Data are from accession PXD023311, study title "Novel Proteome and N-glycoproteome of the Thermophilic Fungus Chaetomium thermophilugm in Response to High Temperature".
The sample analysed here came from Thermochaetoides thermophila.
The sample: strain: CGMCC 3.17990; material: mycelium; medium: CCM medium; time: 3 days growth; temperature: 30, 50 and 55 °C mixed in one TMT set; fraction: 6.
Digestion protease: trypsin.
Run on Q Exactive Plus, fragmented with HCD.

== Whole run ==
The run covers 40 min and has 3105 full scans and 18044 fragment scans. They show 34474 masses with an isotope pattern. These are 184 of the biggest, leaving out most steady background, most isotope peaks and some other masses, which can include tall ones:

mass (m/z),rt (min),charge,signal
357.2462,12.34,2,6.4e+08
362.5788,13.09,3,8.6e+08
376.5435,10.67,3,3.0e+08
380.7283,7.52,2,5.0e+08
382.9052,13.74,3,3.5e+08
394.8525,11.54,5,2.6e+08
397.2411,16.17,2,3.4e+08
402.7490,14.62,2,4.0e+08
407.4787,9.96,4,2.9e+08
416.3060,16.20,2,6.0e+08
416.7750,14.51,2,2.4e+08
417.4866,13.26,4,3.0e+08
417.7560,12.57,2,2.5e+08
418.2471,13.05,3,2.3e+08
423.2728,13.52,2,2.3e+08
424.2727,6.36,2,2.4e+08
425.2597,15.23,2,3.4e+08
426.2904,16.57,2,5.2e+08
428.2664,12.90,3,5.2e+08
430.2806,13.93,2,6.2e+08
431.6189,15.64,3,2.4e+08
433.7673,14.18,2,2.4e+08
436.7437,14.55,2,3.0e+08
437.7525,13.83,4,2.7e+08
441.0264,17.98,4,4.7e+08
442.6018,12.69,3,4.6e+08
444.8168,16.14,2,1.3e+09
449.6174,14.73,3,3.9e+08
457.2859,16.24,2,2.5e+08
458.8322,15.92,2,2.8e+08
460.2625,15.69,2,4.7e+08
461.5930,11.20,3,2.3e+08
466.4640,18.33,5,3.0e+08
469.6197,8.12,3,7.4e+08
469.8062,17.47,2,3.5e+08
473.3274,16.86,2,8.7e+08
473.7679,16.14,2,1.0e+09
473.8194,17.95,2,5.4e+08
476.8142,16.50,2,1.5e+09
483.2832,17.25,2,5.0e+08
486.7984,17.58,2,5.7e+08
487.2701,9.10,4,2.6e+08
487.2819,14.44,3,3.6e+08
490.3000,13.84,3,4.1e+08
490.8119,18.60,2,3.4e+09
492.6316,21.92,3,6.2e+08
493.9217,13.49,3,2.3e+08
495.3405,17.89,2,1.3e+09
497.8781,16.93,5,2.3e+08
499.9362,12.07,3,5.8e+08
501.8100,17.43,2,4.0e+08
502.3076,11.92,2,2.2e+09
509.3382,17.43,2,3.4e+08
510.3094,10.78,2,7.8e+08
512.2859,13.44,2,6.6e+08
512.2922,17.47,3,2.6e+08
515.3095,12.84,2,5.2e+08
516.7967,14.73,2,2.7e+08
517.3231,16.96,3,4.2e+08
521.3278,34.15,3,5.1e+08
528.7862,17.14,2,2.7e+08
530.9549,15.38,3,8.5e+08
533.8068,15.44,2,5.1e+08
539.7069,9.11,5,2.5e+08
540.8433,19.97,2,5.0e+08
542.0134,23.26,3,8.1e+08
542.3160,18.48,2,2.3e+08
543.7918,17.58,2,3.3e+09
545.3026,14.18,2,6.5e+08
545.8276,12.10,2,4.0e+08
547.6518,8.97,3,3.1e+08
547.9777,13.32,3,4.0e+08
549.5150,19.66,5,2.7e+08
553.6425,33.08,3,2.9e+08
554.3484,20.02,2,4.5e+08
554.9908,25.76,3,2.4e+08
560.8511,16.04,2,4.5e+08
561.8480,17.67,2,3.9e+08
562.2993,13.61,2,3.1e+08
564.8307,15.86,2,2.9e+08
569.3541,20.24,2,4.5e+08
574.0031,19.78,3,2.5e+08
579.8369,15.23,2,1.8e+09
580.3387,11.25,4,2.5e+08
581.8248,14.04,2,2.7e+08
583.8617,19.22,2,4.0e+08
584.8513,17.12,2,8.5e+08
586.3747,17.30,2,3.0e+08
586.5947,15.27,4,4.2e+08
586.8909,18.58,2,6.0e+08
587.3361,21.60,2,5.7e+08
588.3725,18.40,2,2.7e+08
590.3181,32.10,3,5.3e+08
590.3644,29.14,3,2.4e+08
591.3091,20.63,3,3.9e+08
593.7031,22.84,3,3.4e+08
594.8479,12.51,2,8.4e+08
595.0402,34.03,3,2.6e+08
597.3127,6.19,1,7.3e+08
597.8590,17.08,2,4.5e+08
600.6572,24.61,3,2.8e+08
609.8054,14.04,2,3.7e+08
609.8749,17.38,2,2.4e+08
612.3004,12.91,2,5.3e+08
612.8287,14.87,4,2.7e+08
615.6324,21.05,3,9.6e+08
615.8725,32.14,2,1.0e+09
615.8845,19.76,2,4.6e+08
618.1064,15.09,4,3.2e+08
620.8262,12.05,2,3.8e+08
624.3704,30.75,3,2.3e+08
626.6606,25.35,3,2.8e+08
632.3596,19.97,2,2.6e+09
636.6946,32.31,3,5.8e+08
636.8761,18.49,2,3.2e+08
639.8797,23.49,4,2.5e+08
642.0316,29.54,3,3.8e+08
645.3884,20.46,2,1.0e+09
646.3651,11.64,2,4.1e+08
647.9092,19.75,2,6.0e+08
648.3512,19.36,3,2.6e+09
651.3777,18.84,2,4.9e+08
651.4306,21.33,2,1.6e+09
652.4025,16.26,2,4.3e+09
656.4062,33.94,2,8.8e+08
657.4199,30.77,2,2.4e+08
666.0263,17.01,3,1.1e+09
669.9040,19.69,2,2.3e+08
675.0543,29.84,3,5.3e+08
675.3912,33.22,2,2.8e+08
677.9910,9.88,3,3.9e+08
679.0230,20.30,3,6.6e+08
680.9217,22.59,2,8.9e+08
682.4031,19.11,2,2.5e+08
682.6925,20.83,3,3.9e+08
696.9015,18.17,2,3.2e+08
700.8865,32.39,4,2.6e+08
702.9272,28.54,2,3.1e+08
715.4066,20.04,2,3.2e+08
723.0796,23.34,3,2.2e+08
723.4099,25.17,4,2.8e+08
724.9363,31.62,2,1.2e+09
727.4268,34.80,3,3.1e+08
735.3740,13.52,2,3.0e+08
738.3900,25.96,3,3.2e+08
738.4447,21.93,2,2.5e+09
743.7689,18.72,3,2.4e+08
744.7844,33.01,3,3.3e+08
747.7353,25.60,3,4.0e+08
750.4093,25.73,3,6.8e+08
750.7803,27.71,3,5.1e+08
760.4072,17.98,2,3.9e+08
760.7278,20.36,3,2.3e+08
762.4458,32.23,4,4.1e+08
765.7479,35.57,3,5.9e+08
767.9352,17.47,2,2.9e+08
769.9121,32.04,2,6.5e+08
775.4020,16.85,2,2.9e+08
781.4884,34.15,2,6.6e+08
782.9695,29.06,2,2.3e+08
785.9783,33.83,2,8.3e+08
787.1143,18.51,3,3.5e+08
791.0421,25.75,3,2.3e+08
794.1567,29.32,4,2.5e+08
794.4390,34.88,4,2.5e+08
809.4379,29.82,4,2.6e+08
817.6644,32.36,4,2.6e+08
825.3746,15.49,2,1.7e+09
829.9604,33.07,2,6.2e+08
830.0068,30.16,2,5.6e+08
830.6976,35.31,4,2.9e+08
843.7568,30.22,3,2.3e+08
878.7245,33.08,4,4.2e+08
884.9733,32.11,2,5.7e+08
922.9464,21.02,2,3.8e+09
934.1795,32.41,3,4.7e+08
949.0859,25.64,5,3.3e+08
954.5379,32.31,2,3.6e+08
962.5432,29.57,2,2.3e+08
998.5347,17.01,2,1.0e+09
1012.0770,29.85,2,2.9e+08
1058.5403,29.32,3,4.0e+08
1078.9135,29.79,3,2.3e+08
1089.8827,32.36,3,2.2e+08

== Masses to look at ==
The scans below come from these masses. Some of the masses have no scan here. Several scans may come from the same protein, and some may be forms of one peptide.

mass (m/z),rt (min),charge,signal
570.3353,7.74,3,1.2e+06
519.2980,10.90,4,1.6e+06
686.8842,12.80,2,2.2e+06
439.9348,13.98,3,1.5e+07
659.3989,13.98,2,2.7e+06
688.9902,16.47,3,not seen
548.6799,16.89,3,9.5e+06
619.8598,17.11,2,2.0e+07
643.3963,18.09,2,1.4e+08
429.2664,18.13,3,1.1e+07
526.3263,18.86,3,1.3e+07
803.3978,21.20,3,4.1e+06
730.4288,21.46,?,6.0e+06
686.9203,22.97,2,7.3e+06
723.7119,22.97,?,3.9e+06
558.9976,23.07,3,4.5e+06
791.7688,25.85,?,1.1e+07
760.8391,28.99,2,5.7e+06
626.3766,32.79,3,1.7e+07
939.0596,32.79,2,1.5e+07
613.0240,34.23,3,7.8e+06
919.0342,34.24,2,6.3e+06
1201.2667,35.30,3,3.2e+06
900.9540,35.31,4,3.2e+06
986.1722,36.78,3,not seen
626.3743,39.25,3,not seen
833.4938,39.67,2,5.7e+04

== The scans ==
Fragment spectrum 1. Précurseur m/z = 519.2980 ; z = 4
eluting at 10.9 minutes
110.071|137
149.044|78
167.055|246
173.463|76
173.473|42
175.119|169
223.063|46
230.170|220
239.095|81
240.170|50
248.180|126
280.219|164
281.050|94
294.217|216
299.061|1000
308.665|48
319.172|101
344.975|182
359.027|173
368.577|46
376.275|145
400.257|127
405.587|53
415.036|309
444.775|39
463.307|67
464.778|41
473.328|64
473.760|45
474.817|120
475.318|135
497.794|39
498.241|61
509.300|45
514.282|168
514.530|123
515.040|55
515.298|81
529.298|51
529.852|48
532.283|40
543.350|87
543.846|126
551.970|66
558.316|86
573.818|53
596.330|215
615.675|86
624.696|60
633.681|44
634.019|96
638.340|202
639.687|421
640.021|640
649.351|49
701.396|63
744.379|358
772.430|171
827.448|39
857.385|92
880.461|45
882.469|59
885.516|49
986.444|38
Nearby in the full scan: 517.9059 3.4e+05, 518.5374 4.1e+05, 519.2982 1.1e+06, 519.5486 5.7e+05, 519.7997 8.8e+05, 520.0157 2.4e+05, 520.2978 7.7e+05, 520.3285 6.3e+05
First choice: (+229.16)-K(+229.16)PDEEEK(+229.16)ENLR
Certainty: 0.99
Source protein: Geranylgeranyl transferase type-2 subunit alpha (CTHT_0004670, G0RXX9, Chaetomium thermophilum)
Fragment ions:
- y1, 175.119
- tag ion, 230.170
- b1(2+), 294.217
- b3(2+), 400.257
- y5(2+), 444.775
- b4(2+), 464.778
- y6(2+), 509.300
- p-NH3(4+), 515.040
- b7(3+), 515.298
- b5(2+), 529.298
- b8(3+), 558.316
- y7(2+), 573.818
- b9(3+), 596.330
- b10(3+), 634.019
- y8(2+), 638.340
- y10(2+), 744.379

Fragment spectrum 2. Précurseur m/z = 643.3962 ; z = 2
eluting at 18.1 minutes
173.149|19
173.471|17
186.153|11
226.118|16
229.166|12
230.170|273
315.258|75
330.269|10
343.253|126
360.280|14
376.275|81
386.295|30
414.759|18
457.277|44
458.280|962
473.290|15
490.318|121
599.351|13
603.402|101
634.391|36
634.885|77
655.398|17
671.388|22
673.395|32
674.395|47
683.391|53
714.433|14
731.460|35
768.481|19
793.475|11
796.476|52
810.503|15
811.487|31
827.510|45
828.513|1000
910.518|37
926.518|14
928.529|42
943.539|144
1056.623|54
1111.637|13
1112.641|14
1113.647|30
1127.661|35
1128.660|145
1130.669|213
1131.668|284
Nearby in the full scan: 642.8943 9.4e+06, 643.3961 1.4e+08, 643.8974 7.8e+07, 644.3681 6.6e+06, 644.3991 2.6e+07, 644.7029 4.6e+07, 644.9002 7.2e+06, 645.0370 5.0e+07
First choice: (+229.16)-LDPQLNK(+229.16)
Certainty: 0.99
Source protein: Putative 60S ribosomal protein (CTHT_0059140, G0SD68, Chaetomium thermophilum)
Fragment ions:
- int. PQ, 226.118
- tag ion, 230.170
- a1, 315.258
- b1, 343.253
- y1, 376.275
- y5(2+), 414.759
- b2, 458.280
- y2-NH3, 473.290
- y2, 490.318
- y3, 603.402
- p-H2O(2+), 634.391
- p-NH3(2+), 634.885
- a4, 655.398
- b4, 683.391
- y4-NH3, 714.433
- y4, 731.460
- a5, 768.481
- b5, 796.476
- y5-NH3, 811.487
- y5, 828.513
- b6, 910.518
- y6-NH3, 926.518
- y6, 943.539

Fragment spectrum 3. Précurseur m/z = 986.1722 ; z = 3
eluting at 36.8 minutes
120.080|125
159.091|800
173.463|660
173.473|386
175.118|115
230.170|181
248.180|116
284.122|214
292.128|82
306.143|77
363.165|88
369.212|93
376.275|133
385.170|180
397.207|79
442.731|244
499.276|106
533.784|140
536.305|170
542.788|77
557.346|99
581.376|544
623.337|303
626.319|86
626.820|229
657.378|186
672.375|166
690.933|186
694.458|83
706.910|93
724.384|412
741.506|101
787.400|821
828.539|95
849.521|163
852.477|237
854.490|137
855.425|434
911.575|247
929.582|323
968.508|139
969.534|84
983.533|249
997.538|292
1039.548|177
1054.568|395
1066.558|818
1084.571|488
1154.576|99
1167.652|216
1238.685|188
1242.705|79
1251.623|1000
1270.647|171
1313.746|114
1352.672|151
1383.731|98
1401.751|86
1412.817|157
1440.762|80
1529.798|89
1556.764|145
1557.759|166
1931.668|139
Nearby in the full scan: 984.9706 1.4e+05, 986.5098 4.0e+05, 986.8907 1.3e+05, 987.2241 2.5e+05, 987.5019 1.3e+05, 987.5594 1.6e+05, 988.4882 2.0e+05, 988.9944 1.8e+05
First choice: (+229.16)-VIDDDPLSW(+15.99)IGFTPDAIMTSC(+57.02)K(+229.16) selected as M+1
Certainty: 0.90
Source protein: Uncharacterized protein (CTHT_0043980, G0S8Z4, Chaetomium thermophilum)
Fragment ions:
- imm. F, 120.080
- imm. W, 159.091
- tag ion, 230.170
- int. PDA, 284.122
- int. GFT, 306.143
- y1, 376.275
- int. TPDA, 385.170
- int. PDAI, 397.207
- y2, 536.305
- b3, 557.346
- y3, 623.337
- y9(2+), 626.319
- y9(2+)+i, 626.820
- b4, 672.375
- y4, 724.384
- b5, 787.400
- y5, 855.425
- y6, 968.508
- b7, 997.538
- y7, 1039.548
- b8-H2O, 1066.558
- b8, 1084.571
- y8, 1154.576
- y9, 1251.623
- y10, 1352.672
- y12, 1556.764
- y12+i, 1557.759

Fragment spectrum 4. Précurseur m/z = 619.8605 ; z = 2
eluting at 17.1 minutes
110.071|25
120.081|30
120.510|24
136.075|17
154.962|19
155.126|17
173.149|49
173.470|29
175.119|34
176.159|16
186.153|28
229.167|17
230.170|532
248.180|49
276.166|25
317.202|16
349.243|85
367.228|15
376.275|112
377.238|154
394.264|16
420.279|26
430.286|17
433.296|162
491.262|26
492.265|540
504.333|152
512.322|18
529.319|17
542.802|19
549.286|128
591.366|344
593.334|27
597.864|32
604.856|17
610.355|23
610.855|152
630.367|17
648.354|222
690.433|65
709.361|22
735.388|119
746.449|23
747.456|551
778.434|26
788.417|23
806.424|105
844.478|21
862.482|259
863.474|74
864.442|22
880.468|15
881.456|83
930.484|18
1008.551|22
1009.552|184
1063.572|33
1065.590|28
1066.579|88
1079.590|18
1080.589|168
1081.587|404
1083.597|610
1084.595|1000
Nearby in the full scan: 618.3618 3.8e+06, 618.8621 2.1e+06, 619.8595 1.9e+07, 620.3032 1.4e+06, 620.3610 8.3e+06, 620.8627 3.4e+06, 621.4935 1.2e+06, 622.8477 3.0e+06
First choice: (+229.16)-FDGVSAGK(+229.16)
Certainty: 0.99
Source protein: Hydroxymethylglutaryl-CoA synthase (CTHT_0043740, G0S8X1, Chaetomium thermophilum)
Fragment ions:
- imm. F, 120.081
- tag ion, 230.170
- a1, 349.243
- y1, 376.275
- b1, 377.238
- y2, 433.296
- b2, 492.265
- y3, 504.333
- b3, 549.286
- y4, 591.366
- p-H2O(2+), 610.855
- b4, 648.354
- y5, 690.433
- b5, 735.388
- y6, 747.456
- b6-H2O, 788.417
- b6, 806.424
- y7-H2O, 844.478
- y7, 862.482

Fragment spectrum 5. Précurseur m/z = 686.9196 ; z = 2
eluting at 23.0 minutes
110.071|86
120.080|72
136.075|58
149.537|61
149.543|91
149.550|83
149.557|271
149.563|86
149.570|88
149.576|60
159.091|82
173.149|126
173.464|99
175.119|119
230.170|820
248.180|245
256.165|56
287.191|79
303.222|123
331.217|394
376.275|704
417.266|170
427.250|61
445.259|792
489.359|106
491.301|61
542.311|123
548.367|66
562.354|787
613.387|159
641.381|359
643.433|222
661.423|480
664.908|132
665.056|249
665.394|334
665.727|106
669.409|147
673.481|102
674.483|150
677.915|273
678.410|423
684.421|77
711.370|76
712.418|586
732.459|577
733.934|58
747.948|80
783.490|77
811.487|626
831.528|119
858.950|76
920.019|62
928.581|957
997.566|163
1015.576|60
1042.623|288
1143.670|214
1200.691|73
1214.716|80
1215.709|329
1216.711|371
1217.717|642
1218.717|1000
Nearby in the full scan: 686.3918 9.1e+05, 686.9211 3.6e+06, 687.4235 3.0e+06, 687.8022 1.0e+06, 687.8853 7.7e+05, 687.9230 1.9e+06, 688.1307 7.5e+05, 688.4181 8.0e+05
First choice: (+229.16)-TNPVAVWK(+229.16)
Certainty: 0.99
Source protein: Uncharacterized protein (CTHT_0043980, G0S8Z4, Chaetomium thermophilum)
Fragment ions:
- imm. W, 159.091
- tag ion, 230.170
- a1, 303.222
- b1, 331.217
- y1, 376.275
- a2, 417.266
- b2-H2O, 427.250
- b2, 445.259
- b3, 542.311
- y2, 562.354
- a4, 613.387
- b4, 641.381
- y3, 661.423
- p-H2O(2+), 677.915
- p-NH3(2+), 678.410
- a5, 684.421
- b5, 712.418
- y4, 732.459
- a6, 783.490
- b6, 811.487
- y5, 831.528
- y6, 928.581
- b7, 997.566
- y7, 1042.623

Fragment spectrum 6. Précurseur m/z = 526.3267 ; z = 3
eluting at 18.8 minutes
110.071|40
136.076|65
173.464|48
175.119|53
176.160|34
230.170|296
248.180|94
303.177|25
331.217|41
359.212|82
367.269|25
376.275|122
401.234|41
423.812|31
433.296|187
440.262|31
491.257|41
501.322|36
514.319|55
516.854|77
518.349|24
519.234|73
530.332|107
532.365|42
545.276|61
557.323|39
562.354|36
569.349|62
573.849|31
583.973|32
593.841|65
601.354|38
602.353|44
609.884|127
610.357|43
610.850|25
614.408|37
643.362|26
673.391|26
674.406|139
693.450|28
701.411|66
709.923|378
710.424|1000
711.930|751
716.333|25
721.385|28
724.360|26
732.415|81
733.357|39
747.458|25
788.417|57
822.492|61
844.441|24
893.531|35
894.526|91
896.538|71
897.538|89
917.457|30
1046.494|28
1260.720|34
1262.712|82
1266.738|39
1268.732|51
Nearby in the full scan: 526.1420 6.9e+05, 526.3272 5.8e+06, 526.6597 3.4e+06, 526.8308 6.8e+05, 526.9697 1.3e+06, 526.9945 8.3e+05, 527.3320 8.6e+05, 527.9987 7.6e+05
First choice: (+229.16)-EGEWLK(+229.16)K(+229.16)
Certainty: 0.90
Source protein: alpha-glucosidase (CTHT_0064960, G0SG42, Chaetomium thermophilum)
Fragment ions:
- tag ion, 230.170
- a1, 331.217
- b1, 359.212
- y2(2+), 367.269
- y1, 376.275
- y3(2+), 423.812
- y4(2+), 516.854
- b3, 545.276
- b6(2+), 601.354
- y6(2+), 609.884
- b5, 844.441

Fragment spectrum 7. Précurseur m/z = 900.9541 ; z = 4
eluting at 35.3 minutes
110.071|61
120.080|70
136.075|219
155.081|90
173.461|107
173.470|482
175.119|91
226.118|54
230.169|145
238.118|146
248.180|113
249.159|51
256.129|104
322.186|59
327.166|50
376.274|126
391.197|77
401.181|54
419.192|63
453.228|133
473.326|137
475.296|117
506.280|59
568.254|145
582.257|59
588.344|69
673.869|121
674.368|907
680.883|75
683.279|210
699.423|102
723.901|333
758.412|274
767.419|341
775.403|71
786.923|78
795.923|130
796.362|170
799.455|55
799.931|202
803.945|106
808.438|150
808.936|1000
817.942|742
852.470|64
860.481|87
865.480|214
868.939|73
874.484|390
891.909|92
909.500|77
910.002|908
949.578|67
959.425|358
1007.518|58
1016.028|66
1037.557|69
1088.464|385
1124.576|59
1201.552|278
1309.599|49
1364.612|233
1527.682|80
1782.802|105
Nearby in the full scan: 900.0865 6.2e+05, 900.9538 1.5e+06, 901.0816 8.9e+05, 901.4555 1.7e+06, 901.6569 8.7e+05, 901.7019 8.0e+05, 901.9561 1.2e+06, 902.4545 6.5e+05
First choice: (+229.16)-K(+229.16)NFTPEGDVSTIAPGTYYLEYIDDMFR
Certainty: 0.99
Source protein: Hydroxymethylglutaryl-CoA synthase (CTHT_0043740, G0S8X1, Chaetomium thermophilum)
Fragment ions:
- imm. F, 120.080
- imm. Y, 136.075
- int. PG, 155.081
- y1, 175.119
- int. APG, 226.118
- tag ion, 230.169
- int. PGT-H2O, 238.118
- int. PGT, 256.129
- y2, 322.186
- int. APGT, 327.166
- int. PGTY, 419.192
- y3, 453.228
- b4(2+), 475.296
- y4, 568.254
- int. PGTYY, 582.257
- b6(2+), 588.344
- b8(2+), 674.368
- y5, 683.279
- b9(2+), 723.901
- b10-H2O(2+), 758.412
- b10(2+), 767.419
- y6, 796.362
- b11-H2O(2+), 808.936
- b11(2+), 817.942
- b12-H2O(2+), 865.480
- b12(2+), 874.484
- y14(2+), 891.909
- b13(2+), 910.002
- b4, 949.578
- y7, 959.425
- b16(2+), 1037.557
- y8, 1088.464
- y9, 1201.552
- y10, 1364.612
- y11, 1527.682
- y14, 1782.802

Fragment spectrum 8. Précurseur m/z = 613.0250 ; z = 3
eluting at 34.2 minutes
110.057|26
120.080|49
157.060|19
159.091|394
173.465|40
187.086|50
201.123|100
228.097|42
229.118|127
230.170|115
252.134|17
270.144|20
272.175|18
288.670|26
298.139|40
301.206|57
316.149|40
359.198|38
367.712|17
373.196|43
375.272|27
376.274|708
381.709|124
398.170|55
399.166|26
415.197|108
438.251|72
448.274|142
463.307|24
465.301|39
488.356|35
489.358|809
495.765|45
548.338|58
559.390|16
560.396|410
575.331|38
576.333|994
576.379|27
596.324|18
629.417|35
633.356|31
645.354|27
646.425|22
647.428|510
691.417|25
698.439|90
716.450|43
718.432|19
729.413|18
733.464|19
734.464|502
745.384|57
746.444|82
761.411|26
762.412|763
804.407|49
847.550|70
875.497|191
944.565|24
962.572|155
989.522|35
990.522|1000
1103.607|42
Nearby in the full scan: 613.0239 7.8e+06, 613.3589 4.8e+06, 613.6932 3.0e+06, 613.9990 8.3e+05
First choice: (+229.16)-AFQWLDLSSAIK(+229.16)
Certainty: 0.99
Source protein: Uncharacterized protein (CTHT_0043980, G0S8Z4, Chaetomium thermophilum)
Fragment ions:
- imm. F, 120.080
- imm. W, 159.091
- int. LS, 201.123
- int. LD, 229.118
- tag ion, 230.170
- int. DLS-H2O, 298.139
- b1, 301.206
- int. DLS, 316.149
- y1, 376.274
- int. WLD, 415.197
- b2, 448.274
- y2, 489.358
- a3, 548.338
- y3, 560.396
- b3, 576.333
- y4-H2O, 629.417
- y4, 647.428
- y5-H2O, 716.450
- y5, 734.464
- b4-NH3, 745.384
- b4, 762.412
- y6, 847.550
- b5, 875.497
- y7-H2O, 944.565
- y7, 962.572
- b6, 990.522
- b7, 1103.607

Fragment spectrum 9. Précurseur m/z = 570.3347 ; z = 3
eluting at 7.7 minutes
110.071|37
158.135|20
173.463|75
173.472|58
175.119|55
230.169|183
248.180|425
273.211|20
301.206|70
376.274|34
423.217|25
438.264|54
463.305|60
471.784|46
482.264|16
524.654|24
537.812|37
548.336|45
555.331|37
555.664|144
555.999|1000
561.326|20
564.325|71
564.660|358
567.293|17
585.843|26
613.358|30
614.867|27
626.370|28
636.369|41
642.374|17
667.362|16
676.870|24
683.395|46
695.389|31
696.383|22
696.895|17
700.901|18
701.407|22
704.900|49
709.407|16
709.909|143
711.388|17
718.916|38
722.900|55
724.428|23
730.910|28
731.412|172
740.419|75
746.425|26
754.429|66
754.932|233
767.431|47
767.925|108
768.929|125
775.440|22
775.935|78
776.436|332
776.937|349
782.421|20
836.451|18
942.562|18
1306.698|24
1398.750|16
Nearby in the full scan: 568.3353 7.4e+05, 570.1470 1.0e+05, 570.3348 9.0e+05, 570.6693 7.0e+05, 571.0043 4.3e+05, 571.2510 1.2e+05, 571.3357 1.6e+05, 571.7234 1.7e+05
First choice: no confident match

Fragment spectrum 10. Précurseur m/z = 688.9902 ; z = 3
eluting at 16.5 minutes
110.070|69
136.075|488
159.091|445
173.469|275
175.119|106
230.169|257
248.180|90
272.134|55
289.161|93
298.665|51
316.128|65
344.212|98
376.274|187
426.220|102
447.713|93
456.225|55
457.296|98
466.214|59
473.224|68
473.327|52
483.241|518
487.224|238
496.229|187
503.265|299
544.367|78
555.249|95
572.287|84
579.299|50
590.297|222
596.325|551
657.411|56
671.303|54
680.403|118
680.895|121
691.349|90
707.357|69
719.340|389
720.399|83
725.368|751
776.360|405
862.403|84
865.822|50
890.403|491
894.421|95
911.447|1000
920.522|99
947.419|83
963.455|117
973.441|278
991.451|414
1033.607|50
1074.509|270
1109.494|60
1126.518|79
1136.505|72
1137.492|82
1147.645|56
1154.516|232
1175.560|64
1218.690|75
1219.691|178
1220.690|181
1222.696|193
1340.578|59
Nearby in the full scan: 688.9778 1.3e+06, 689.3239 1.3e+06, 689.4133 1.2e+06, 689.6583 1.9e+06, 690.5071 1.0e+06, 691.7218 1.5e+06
First choice: (+229.16)-GTDSEGNTYWEIGHNR
Certainty: 0.99
Source protein: RNA polymerase II transcriptional coactivator-like protein (CTHT_0051160, G0SDB3, Chaetomium thermophilum)
Fragment ions:
- imm. H, 110.070
- imm. Y, 136.075
- imm. W, 159.091
- y1, 175.119
- tag ion, 230.169
- y2-NH3, 272.134
- y2, 289.161
- y5(2+), 298.665
- int. WE, 316.128
- y3, 426.220
- y7-NH3(2+), 447.713
- y7(2+), 456.225
- y4-NH3, 466.214
- y4, 483.241
- b3, 503.265
- b4-H2O, 572.287
- y5-NH3, 579.299
- b4, 590.297
- y5, 596.325
- a5, 691.349
- y6-H2O, 707.357
- b5, 719.340
- y6, 725.368
- b6, 776.360
- a7, 862.403
- b7, 890.403
- y7-NH3, 894.421
- y7, 911.447
- a8, 963.455
- b8-H2O, 973.441
- b8, 991.451
- y8, 1074.509
- a9, 1126.518
- b9-H2O, 1136.505
- b9-NH3, 1137.492
- b9, 1154.516
- y9, 1175.560

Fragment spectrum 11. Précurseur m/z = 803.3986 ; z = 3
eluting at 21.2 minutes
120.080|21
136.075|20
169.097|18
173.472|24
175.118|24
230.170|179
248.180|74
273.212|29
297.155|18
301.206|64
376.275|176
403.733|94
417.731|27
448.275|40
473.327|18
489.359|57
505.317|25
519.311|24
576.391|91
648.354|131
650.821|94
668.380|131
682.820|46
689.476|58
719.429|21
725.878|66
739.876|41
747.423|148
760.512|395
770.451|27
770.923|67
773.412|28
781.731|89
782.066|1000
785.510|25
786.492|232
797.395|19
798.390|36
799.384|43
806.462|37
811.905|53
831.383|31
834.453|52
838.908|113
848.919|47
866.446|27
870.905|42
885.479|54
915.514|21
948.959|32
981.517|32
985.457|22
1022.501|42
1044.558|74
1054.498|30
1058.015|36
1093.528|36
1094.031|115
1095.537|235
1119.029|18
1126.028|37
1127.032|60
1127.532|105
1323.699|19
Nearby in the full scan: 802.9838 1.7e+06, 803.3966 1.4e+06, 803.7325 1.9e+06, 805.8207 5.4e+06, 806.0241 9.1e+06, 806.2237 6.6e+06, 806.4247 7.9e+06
First choice: (+229.16)-AFAEVPAEYRDM(+15.99)DYEK(+229.16)
Certainty: 0.99
Source protein: Hydroxymethylglutaryl-CoA synthase (CTHT_0043740, G0S8X1, Chaetomium thermophilum)
Fragment ions:
- imm. F, 120.080
- imm. Y, 136.075
- tag ion, 230.170
- a1, 273.212
- b1, 301.206
- y1, 376.275
- b2, 448.275
- y2, 505.317
- b3, 519.311
- b4, 648.354
- y8-CH4SO(2+), 650.821
- y3, 668.380
- y8(2+), 682.820
- a5, 719.429
- b11(2+), 739.876
- b5, 747.423
- p-CH4SO(3+), 782.066
- p-H2O(3+), 797.395
- y11-CH4SO(2+), 799.384
- y11(2+), 831.383
- y5-CH4SO, 866.446
- b13(2+), 870.905
- b7, 915.514
- y15-CH4SO(2+), 1022.501
- b8, 1044.558
- y15(2+), 1054.498

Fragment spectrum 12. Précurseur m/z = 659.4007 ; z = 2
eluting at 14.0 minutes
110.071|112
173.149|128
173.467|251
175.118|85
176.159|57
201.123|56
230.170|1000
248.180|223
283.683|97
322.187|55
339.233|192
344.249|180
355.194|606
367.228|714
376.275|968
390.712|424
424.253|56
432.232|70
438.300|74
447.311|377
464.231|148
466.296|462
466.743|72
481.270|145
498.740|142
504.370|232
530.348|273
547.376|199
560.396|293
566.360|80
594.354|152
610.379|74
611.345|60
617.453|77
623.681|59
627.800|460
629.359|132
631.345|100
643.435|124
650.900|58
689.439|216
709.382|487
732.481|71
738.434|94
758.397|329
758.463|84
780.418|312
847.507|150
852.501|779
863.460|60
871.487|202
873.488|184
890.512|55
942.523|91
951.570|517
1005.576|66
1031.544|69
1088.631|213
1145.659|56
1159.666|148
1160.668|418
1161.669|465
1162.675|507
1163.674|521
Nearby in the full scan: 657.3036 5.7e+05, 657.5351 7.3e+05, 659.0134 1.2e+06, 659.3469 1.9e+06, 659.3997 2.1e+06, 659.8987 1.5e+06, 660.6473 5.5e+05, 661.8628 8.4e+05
First choice: (+229.16)-HVYEIAK(+229.16)
Certainty: 0.99
Source protein: Large ribosomal subunit protein uL11m (CTHT_0031410, G0S4L3, Chaetomium thermophilum)
Fragment ions:
- imm. H, 110.071
- tag ion, 230.170
- a1, 339.233
- b1, 367.228
- y1, 376.275
- a2, 438.300
- y2, 447.311
- b2, 466.296
- y3, 560.396
- b3-H2O, 611.345
- b3, 629.359
- y4, 689.439
- b4, 758.397
- y5, 852.501
- b5, 871.487
- b6, 942.523
- y6, 951.570

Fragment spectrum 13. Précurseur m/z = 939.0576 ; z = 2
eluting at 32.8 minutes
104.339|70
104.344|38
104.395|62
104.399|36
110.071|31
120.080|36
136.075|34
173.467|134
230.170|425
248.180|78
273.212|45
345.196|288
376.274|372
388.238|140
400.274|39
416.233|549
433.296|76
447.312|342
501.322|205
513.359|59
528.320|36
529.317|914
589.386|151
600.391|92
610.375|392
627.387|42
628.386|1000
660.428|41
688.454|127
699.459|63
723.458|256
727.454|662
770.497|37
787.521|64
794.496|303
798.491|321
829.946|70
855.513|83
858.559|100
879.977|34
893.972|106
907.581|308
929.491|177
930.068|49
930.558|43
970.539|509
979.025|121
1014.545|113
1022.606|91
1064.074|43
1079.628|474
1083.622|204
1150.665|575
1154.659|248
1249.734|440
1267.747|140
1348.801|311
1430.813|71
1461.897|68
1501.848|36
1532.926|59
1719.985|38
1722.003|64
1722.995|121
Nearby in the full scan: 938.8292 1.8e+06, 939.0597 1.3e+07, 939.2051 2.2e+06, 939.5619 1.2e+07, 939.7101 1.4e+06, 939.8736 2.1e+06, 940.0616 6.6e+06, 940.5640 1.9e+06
First choice: (+229.16)-DAIVVAGDIALYAK(+229.16)
Certainty: 0.99
Source protein: Hydroxymethylglutaryl-CoA synthase (CTHT_0043740, G0S8X1, Chaetomium thermophilum)
Fragment ions:
- imm. Y, 136.075
- tag ion, 230.170
- b1, 345.196
- y1, 376.274
- a2, 388.238
- b2, 416.233
- y2, 447.312
- a3, 501.322
- b3, 529.317
- a4, 600.391
- y3, 610.375
- b4, 628.386
- a5, 699.459
- y4, 723.458
- b5, 727.454
- a6, 770.497
- y5, 794.496
- b6, 798.491
- b7, 855.513
- y6, 907.581
- b8, 970.539
- y7, 1022.606
- y8, 1079.628
- b9, 1083.622
- y9, 1150.665
- b10, 1154.659
- y10, 1249.734
- b11, 1267.747
- y11, 1348.801
- b12, 1430.813
- y12, 1461.897
- b13, 1501.848
- y13, 1532.926

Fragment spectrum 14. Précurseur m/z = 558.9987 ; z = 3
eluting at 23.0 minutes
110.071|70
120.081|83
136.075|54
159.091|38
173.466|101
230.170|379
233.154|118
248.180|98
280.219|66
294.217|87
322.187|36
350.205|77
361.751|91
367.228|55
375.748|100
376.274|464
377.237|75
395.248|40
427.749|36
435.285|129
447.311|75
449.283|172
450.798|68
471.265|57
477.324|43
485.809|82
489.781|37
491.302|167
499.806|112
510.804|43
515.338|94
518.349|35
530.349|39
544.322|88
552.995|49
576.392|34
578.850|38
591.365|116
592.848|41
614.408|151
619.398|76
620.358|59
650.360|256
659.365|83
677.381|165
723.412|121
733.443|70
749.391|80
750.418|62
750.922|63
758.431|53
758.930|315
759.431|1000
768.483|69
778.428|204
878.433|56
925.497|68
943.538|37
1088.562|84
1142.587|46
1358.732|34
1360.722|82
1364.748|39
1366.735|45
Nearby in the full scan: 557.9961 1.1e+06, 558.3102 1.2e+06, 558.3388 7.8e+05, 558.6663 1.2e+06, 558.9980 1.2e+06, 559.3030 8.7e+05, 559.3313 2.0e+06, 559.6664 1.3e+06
First choice: (+229.16)-K(+229.16)YFTWDK(+229.16)
Certainty: 0.99
Source protein: alpha-glucosidase (CTHT_0064960, G0SG42, Chaetomium thermophilum)
Fragment ions:
- imm. F, 120.081
- imm. Y, 136.075
- imm. W, 159.091
- tag ion, 230.170
- b1(2+), 294.217
- b2(2+), 375.748
- y1, 376.274
- b3(2+), 449.283
- y2, 491.302
- b4(2+), 499.806
- p-H2O(3+), 552.995
- b5(2+), 592.848
- b6(2+), 650.360
- y3-H2O, 659.365
- y3, 677.381
- y4, 778.428
- y5, 925.497
- y6, 1088.562

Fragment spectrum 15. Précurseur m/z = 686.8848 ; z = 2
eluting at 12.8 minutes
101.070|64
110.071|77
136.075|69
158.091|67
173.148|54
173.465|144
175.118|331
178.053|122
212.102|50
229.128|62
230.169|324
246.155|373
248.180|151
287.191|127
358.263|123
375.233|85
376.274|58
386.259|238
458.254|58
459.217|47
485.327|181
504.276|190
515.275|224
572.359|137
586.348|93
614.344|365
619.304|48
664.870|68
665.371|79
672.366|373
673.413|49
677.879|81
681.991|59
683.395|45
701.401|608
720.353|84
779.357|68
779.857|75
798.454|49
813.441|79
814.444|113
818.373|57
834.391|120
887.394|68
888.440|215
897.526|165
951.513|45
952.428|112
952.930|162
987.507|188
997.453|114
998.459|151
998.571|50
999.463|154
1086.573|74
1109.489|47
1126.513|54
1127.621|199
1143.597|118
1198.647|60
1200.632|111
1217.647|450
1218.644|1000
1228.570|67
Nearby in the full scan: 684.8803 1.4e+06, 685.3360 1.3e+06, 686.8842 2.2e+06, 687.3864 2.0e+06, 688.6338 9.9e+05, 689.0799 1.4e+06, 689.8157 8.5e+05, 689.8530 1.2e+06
First choice: (+229.16)-GVVSEPVTEAR
Certainty: 0.99
Source protein: Uncharacterized protein (CTHT_0018630, G0S2V6, Chaetomium thermophilum)
Fragment ions:
- y1-NH3, 158.091
- y1, 175.118
- y2-NH3, 229.128
- tag ion, 230.169
- y2, 246.155
- b1, 287.191
- a2, 358.263
- b2, 386.259
- y4-NH3, 459.217
- b3, 485.327
- b4, 572.359
- y6, 672.366
- p-H2O(2+), 677.879
- b5-H2O, 683.395
- b5, 701.401
- b6, 798.454
- y8, 888.440
- b7, 897.526
- y9, 987.507
- b8, 998.571
- y10, 1086.573
- b9, 1127.621
- b10, 1198.647

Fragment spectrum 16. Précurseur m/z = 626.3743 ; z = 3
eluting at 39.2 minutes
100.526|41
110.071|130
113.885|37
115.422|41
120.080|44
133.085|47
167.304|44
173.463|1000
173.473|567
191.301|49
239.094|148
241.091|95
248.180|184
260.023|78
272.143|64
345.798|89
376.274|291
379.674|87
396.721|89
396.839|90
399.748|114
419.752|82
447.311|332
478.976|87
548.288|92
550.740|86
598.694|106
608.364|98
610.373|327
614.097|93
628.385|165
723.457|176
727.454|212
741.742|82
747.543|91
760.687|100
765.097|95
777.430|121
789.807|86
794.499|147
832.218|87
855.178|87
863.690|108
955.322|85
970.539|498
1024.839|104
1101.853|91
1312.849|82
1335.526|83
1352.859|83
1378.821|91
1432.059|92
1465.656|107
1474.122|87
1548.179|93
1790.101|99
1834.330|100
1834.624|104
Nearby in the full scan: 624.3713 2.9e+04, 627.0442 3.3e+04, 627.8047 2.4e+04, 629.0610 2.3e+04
The same neutral mass as scan 13, at another charge, but 6 min later. The peaks in common include scan 13's b4, b5, b8, y1, y2, y3, y4 and y5.
First choice: (+229.16)-DAIVVAGDIALYAK(+229.16)
Certainty: 0.99
Source protein: Hydroxymethylglutaryl-CoA synthase (CTHT_0043740, G0S8X1, Chaetomium thermophilum)
Fragment ions:
- y1, 376.274
- y2, 447.311
- y3, 610.373
- b4, 628.385
- y4, 723.457
- b5, 727.454
- y5, 794.499
- b8, 970.539

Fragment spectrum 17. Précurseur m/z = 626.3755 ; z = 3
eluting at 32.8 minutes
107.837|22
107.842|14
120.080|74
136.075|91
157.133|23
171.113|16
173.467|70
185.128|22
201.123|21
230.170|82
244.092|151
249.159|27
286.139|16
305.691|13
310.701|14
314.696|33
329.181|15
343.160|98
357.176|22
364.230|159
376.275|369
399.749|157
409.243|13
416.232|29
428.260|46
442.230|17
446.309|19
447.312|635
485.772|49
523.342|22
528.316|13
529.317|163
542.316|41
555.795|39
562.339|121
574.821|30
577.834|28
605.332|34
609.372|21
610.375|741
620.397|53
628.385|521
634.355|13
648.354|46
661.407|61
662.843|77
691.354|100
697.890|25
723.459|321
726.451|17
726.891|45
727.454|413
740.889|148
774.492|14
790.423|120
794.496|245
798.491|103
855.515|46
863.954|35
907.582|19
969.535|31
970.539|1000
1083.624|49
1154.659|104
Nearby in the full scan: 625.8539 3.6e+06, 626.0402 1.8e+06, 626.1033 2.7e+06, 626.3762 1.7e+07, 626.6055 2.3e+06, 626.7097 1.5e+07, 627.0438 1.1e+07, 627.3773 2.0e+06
Same precursor as scan 16, but 6 min earlier. The peaks in common include scan 16's b4, b5, b8, y1, y2, y3, y4 and y5.
First choice: (+229.16)-DAIVVAGDIALYAK(+229.16)
Certainty: 0.99
Source protein: Hydroxymethylglutaryl-CoA synthase (CTHT_0043740, G0S8X1, Chaetomium thermophilum)
Fragment ions:
- imm. Y, 136.075
- int. AI-CO, 157.133
- int. VA, 171.113
- int. AI, 185.128
- tag ion, 230.170
- int. AGD, 244.092
- int. GDI, 286.139
- y3(2+), 305.691
- int. VAGD, 343.160
- int. AGDI, 357.176
- y1, 376.275
- b2, 416.232
- y2, 447.312
- b3, 529.317
- y3, 610.375
- b4, 628.385
- y4, 723.459
- b5, 727.454
- y5, 794.496
- b6, 798.491
- b7, 855.515
- y6, 907.582
- b8, 970.539
- b9, 1083.624
- b10, 1154.659

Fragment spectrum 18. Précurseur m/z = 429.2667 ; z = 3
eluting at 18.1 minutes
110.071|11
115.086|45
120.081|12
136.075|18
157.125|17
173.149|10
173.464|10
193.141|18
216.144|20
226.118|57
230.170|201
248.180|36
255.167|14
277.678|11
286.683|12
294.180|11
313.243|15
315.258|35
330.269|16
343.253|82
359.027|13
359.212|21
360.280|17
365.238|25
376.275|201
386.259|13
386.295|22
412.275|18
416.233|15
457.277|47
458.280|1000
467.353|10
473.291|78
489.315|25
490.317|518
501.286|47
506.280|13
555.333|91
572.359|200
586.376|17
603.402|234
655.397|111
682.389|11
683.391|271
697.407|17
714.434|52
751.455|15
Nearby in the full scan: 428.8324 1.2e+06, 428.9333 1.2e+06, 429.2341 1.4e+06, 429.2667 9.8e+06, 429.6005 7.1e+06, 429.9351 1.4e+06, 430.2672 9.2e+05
The same neutral mass as scan 2, at another charge and at about the same time. Shared peaks include scan 2's b1, b2, b4, y1, y2 and y3.
First choice: (+229.16)-LDPQLNK(+229.16)
Certainty: 0.99
Source protein: Putative 60S ribosomal protein (CTHT_0059140, G0SD68, Chaetomium thermophilum)
Fragment ions:
- int. PQ, 226.118
- tag ion, 230.170
- a1, 315.258
- b1, 343.253
- y1, 376.275
- b2, 458.280
- y2-NH3, 473.291
- y2, 490.317
- b3, 555.333
- y3-NH3, 586.376
- y3, 603.402
- a4, 655.397
- b4, 683.391
- y4-NH3, 714.434

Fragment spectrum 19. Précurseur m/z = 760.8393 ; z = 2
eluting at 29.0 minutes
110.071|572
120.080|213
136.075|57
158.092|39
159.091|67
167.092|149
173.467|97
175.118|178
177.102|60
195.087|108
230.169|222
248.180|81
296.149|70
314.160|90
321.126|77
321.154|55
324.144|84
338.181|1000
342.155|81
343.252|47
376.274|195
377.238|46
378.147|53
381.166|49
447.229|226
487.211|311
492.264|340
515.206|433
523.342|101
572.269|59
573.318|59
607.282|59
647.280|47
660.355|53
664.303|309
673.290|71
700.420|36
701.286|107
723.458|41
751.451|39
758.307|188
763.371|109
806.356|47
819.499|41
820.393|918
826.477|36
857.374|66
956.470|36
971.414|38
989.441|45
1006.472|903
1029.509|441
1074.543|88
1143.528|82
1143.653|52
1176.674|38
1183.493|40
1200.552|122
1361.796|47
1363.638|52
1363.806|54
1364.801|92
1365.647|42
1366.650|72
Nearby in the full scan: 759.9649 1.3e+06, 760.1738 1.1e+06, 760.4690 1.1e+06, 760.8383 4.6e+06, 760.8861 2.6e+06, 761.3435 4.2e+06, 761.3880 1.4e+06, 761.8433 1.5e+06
First choice: (+42.01)-MFGHWGVGGPDYR
Certainty: 0.99
Source protein: Putative ubiquitin fusion degradation protein (CTHT_0006190, G0RYC4, Chaetomium thermophilum)
Fragment ions:
- imm. H, 110.071
- imm. F, 120.080
- imm. Y, 136.075
- y1-NH3, 158.092
- imm. W, 159.091
- int. GH-CO, 167.092
- y1, 175.118
- int. GH, 195.087
- b2, 321.126
- y2-NH3, 321.154
- y6-NH3(2+), 324.144
- y2, 338.181
- int. FGH, 342.155
- b3, 378.147
- int. GHW, 381.166
- a4, 487.211
- b4, 515.206
- y10(2+), 572.269
- y5, 607.282
- y6-NH3, 647.280
- y6, 664.303
- a5, 673.290
- b5, 701.286
- b6, 758.307
- y7, 763.371
- y8, 820.393
- b7, 857.374
- b9, 971.414
- y9-NH3, 989.441
- y9, 1006.472
- y10, 1143.528
- b11, 1183.493
- y11, 1200.552

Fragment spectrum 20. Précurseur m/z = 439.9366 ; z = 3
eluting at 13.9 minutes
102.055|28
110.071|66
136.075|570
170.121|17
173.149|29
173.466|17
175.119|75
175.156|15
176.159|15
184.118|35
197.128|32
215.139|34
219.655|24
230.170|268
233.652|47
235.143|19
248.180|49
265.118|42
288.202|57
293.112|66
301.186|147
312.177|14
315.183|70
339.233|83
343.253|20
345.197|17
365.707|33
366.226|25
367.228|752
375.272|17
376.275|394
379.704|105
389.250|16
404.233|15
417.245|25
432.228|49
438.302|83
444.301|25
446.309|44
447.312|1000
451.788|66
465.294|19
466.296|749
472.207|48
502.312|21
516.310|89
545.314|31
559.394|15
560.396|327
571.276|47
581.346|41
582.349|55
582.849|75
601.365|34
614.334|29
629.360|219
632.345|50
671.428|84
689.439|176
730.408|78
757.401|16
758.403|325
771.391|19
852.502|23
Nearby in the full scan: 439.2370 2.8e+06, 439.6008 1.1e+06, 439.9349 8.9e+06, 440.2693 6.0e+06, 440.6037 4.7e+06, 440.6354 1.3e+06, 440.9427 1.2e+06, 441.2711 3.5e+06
Same neutral mass as scan 12, at another charge and at about the same time. Shared peaks include scan 12's b2, b3, b4, y1, y2, y3, y4 and y5.
First choice: (+229.16)-HVYEIAK(+229.16)
Certainty: 0.99
Source protein: Large ribosomal subunit protein uL11m (CTHT_0031410, G0S4L3, Chaetomium thermophilum)
Fragment ions:
- imm. E, 102.055
- imm. H, 110.071
- imm. Y, 136.075
- b1(2+), 184.118
- tag ion, 230.170
- b2(2+), 233.652
- int. YE-CO, 265.118
- int. YE, 293.112
- b3(2+), 315.183
- a1, 339.233
- b1, 367.228
- y1, 376.275
- b4(2+), 379.704
- a2, 438.302
- y2, 447.312
- b2, 466.296
- y3, 560.396
- a3, 601.365
- b3, 629.360
- y4-H2O, 671.428
- y4, 689.439
- a4, 730.408
- b4, 758.403
- y5, 852.502

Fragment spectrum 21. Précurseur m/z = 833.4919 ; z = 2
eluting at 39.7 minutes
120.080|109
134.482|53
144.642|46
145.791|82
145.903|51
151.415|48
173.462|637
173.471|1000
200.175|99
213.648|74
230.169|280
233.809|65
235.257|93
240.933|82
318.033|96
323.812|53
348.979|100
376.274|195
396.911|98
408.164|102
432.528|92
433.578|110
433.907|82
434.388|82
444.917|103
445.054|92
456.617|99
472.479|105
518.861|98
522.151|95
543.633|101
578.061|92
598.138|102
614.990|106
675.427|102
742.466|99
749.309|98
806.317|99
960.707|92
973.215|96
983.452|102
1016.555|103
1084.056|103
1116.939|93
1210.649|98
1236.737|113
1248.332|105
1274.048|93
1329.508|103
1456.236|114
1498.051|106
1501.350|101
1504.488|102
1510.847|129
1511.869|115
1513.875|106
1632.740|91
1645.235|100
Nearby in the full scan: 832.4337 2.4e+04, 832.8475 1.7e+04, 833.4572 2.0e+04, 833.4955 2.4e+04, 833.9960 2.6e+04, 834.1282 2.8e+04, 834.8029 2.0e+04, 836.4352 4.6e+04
First choice: no confident match

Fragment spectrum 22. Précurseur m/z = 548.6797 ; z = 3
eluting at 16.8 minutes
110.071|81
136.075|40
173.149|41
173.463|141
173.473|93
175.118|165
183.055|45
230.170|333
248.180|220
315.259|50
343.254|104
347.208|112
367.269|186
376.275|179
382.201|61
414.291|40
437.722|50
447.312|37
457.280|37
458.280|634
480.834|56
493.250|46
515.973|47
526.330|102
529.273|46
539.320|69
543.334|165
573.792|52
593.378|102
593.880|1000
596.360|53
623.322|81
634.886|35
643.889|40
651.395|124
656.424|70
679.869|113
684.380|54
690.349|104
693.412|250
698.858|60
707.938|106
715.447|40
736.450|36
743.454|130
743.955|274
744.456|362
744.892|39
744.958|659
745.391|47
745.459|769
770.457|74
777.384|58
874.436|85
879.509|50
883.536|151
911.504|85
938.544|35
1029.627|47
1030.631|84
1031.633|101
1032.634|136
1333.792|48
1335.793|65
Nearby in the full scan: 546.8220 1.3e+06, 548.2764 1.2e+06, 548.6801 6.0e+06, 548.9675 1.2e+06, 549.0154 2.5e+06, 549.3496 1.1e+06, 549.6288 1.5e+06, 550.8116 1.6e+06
Compared with scan 18, the neutral mass is about 358.24 Da heavier. Recurring here: that scan's b1, b2 and y1.
First choice: (+229.16)-LDPQ(+0.98)LNK(+229.16)K(+229.16)
Certainty: 0.95
Source protein: Putative 60S ribosomal protein (CTHT_0059140, G0SD68, Chaetomium thermophilum)
Fragment ions:
- tag ion, 230.170
- a1, 315.259
- b1, 343.254
- y2(2+), 367.269
- y1, 376.275
- b2, 458.280
- y4(2+), 480.834
- y6(2+), 593.880
- b7(2+), 634.886
- y7(2+), 651.395
- b4, 684.380
- b6, 911.504

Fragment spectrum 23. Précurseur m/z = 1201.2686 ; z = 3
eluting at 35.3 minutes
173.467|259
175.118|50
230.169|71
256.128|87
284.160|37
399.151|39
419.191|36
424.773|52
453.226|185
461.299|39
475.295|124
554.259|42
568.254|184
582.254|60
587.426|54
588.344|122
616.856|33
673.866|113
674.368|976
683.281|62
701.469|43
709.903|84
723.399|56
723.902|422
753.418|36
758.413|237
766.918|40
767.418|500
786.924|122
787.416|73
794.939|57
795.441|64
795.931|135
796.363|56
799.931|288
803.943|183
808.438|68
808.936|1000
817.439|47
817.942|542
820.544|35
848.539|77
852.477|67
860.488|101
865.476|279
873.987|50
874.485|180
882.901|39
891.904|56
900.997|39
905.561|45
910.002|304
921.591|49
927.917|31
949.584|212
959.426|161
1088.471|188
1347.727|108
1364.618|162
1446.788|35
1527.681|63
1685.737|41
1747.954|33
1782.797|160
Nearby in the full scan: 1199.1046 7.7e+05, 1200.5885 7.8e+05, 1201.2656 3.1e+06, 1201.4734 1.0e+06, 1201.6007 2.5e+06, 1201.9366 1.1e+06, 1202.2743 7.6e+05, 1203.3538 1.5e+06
First choice: (+229.16)-K(+229.16)NFTPEGDVSTIAPGTYYLEYIDDMFR selected as M+1
Certainty: 0.99
Source protein: Hydroxymethylglutaryl-CoA synthase (CTHT_0043740, G0S8X1, Chaetomium thermophilum)
Fragment ions:
- y1, 175.118
- tag ion, 230.169
- int. PGT, 256.128
- int. PEGD, 399.151
- int. PGTY, 419.191
- b3(2+), 424.773
- y3, 453.226
- b4(2+), 475.295
- y4, 568.254
- int. PGTYY, 582.254
- b1, 587.426
- b6(2+), 588.344
- b7(2+), 616.856
- b8(2+), 674.368
- y5, 683.281
- b2, 701.469
- b9(2+), 723.902
- b10-H2O(2+), 758.413
- b10(2+), 767.418
- y6, 796.363
- b11-H2O(2+), 808.936
- b11(2+), 817.942
- a3, 820.544
- b3, 848.539
- b12-H2O(2+), 865.476
- b12(2+), 874.485
- y14-H2O(2+), 882.901
- y14(2+), 891.904
- b13-H2O(2+), 900.997
- b13(2+), 910.002
- a4, 921.591
- b4, 949.584
- y7, 959.426
- y8, 1088.471
- b8, 1347.727
- y10, 1364.618
- b9, 1446.788
- y11, 1527.681
- y13, 1685.737
- b12, 1747.954
- y14, 1782.797

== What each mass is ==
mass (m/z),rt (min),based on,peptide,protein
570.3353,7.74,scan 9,unassigned,-
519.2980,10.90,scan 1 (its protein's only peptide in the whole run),(+229.16)-K(+229.16)PDEEEK(+229.16)ENLR,Geranylgeranyl transferase type-2 subunit alpha (G0RXX9) (rests on one peptide)
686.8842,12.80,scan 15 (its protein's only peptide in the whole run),(+229.16)-GVVSEPVTEAR,Uncharacterized protein (G0S2V6) (rests on one peptide)
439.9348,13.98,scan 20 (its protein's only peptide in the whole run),(+229.16)-HVYEIAK(+229.16),Large ribosomal subunit protein uL11m (G0S4L3) (rests on one peptide)
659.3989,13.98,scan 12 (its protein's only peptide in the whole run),(+229.16)-HVYEIAK(+229.16),Large ribosomal subunit protein uL11m (G0S4L3) (rests on one peptide)
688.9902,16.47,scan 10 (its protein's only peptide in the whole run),(+229.16)-GTDSEGNTYWEIGHNR,RNA polymerase II transcriptional coactivator-like protein (G0SDB3) (rests on one peptide)
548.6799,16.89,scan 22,(+229.16)-LDPQ(+0.98)LNK(+229.16)K(+229.16),Putative 60S ribosomal protein (G0SD68)
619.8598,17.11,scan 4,(+229.16)-FDGVSAGK(+229.16),Hydroxymethylglutaryl-CoA synthase (G0S8X1)
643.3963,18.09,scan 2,(+229.16)-LDPQLNK(+229.16),Putative 60S ribosomal protein (G0SD68)
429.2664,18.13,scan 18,(+229.16)-LDPQLNK(+229.16),Putative 60S ribosomal protein (G0SD68)
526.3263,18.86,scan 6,(+229.16)-EGEWLK(+229.16)K(+229.16),alpha-glucosidase (G0SG42)
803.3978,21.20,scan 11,(+229.16)-AFAEVPAEYRDM(+15.99)DYEK(+229.16),Hydroxymethylglutaryl-CoA synthase (G0S8X1)
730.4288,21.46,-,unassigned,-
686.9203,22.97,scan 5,(+229.16)-TNPVAVWK(+229.16),Uncharacterized protein (G0S8Z4)
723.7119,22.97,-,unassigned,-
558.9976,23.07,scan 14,(+229.16)-K(+229.16)YFTWDK(+229.16),alpha-glucosidase (G0SG42)
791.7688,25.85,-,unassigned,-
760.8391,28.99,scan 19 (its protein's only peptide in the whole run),(+42.01)-MFGHWGVGGPDYR,Putative ubiquitin fusion degradation protein (G0RYC4) (rests on one peptide)
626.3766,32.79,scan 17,(+229.16)-DAIVVAGDIALYAK(+229.16),Hydroxymethylglutaryl-CoA synthase (G0S8X1)
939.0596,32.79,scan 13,(+229.16)-DAIVVAGDIALYAK(+229.16),Hydroxymethylglutaryl-CoA synthase (G0S8X1)
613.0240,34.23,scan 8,(+229.16)-AFQWLDLSSAIK(+229.16),Uncharacterized protein (G0S8Z4)
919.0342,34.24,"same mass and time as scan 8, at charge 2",(+229.16)-AFQWLDLSSAIK(+229.16),Uncharacterized protein (G0S8Z4)
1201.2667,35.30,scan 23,(+229.16)-K(+229.16)NFTPEGDVSTIAPGTYYLEYIDDMFR selected as M+1,Hydroxymethylglutaryl-CoA synthase (G0S8X1)
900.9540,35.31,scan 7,(+229.16)-K(+229.16)NFTPEGDVSTIAPGTYYLEYIDDMFR,Hydroxymethylglutaryl-CoA synthase (G0S8X1)
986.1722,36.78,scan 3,(+229.16)-VIDDDPLSW(+15.99)IGFTPDAIMTSC(+57.02)K(+229.16) selected as M+1,Uncharacterized protein (G0S8Z4)
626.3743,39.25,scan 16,(+229.16)-DAIVVAGDIALYAK(+229.16),Hydroxymethylglutaryl-CoA synthase (G0S8X1)
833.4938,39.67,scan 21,unassigned,-

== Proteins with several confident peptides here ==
- Scans 2, 18 and 22: 2 peptides of Putative 60S ribosomal protein (CTHT_0059140, G0SD68, Chaetomium thermophilum). These scans cover residues 59-66 of its 120 residues.
- Scans 3, 5 and 8: 3 peptides of Uncharacterized protein (CTHT_0043980, G0S8Z4, Chaetomium thermophilum). These scans cover residues 240-251, 390-397 and 661-682 of its 705 residues.
- Scans 4, 7, 11, 13, 16, 17 and 23: 4 peptides of Hydroxymethylglutaryl-CoA synthase (CTHT_0043740, G0S8X1, Chaetomium thermophilum). These scans cover residues 30-37, 166-179, 313-328 and 450-476 of its 483 residues.
- Scans 6 and 14: 2 peptides of alpha-glucosidase (CTHT_0064960, G0SG42, Chaetomium thermophilum). These scans cover residues 451-457 and 903-909 of its 977 residues.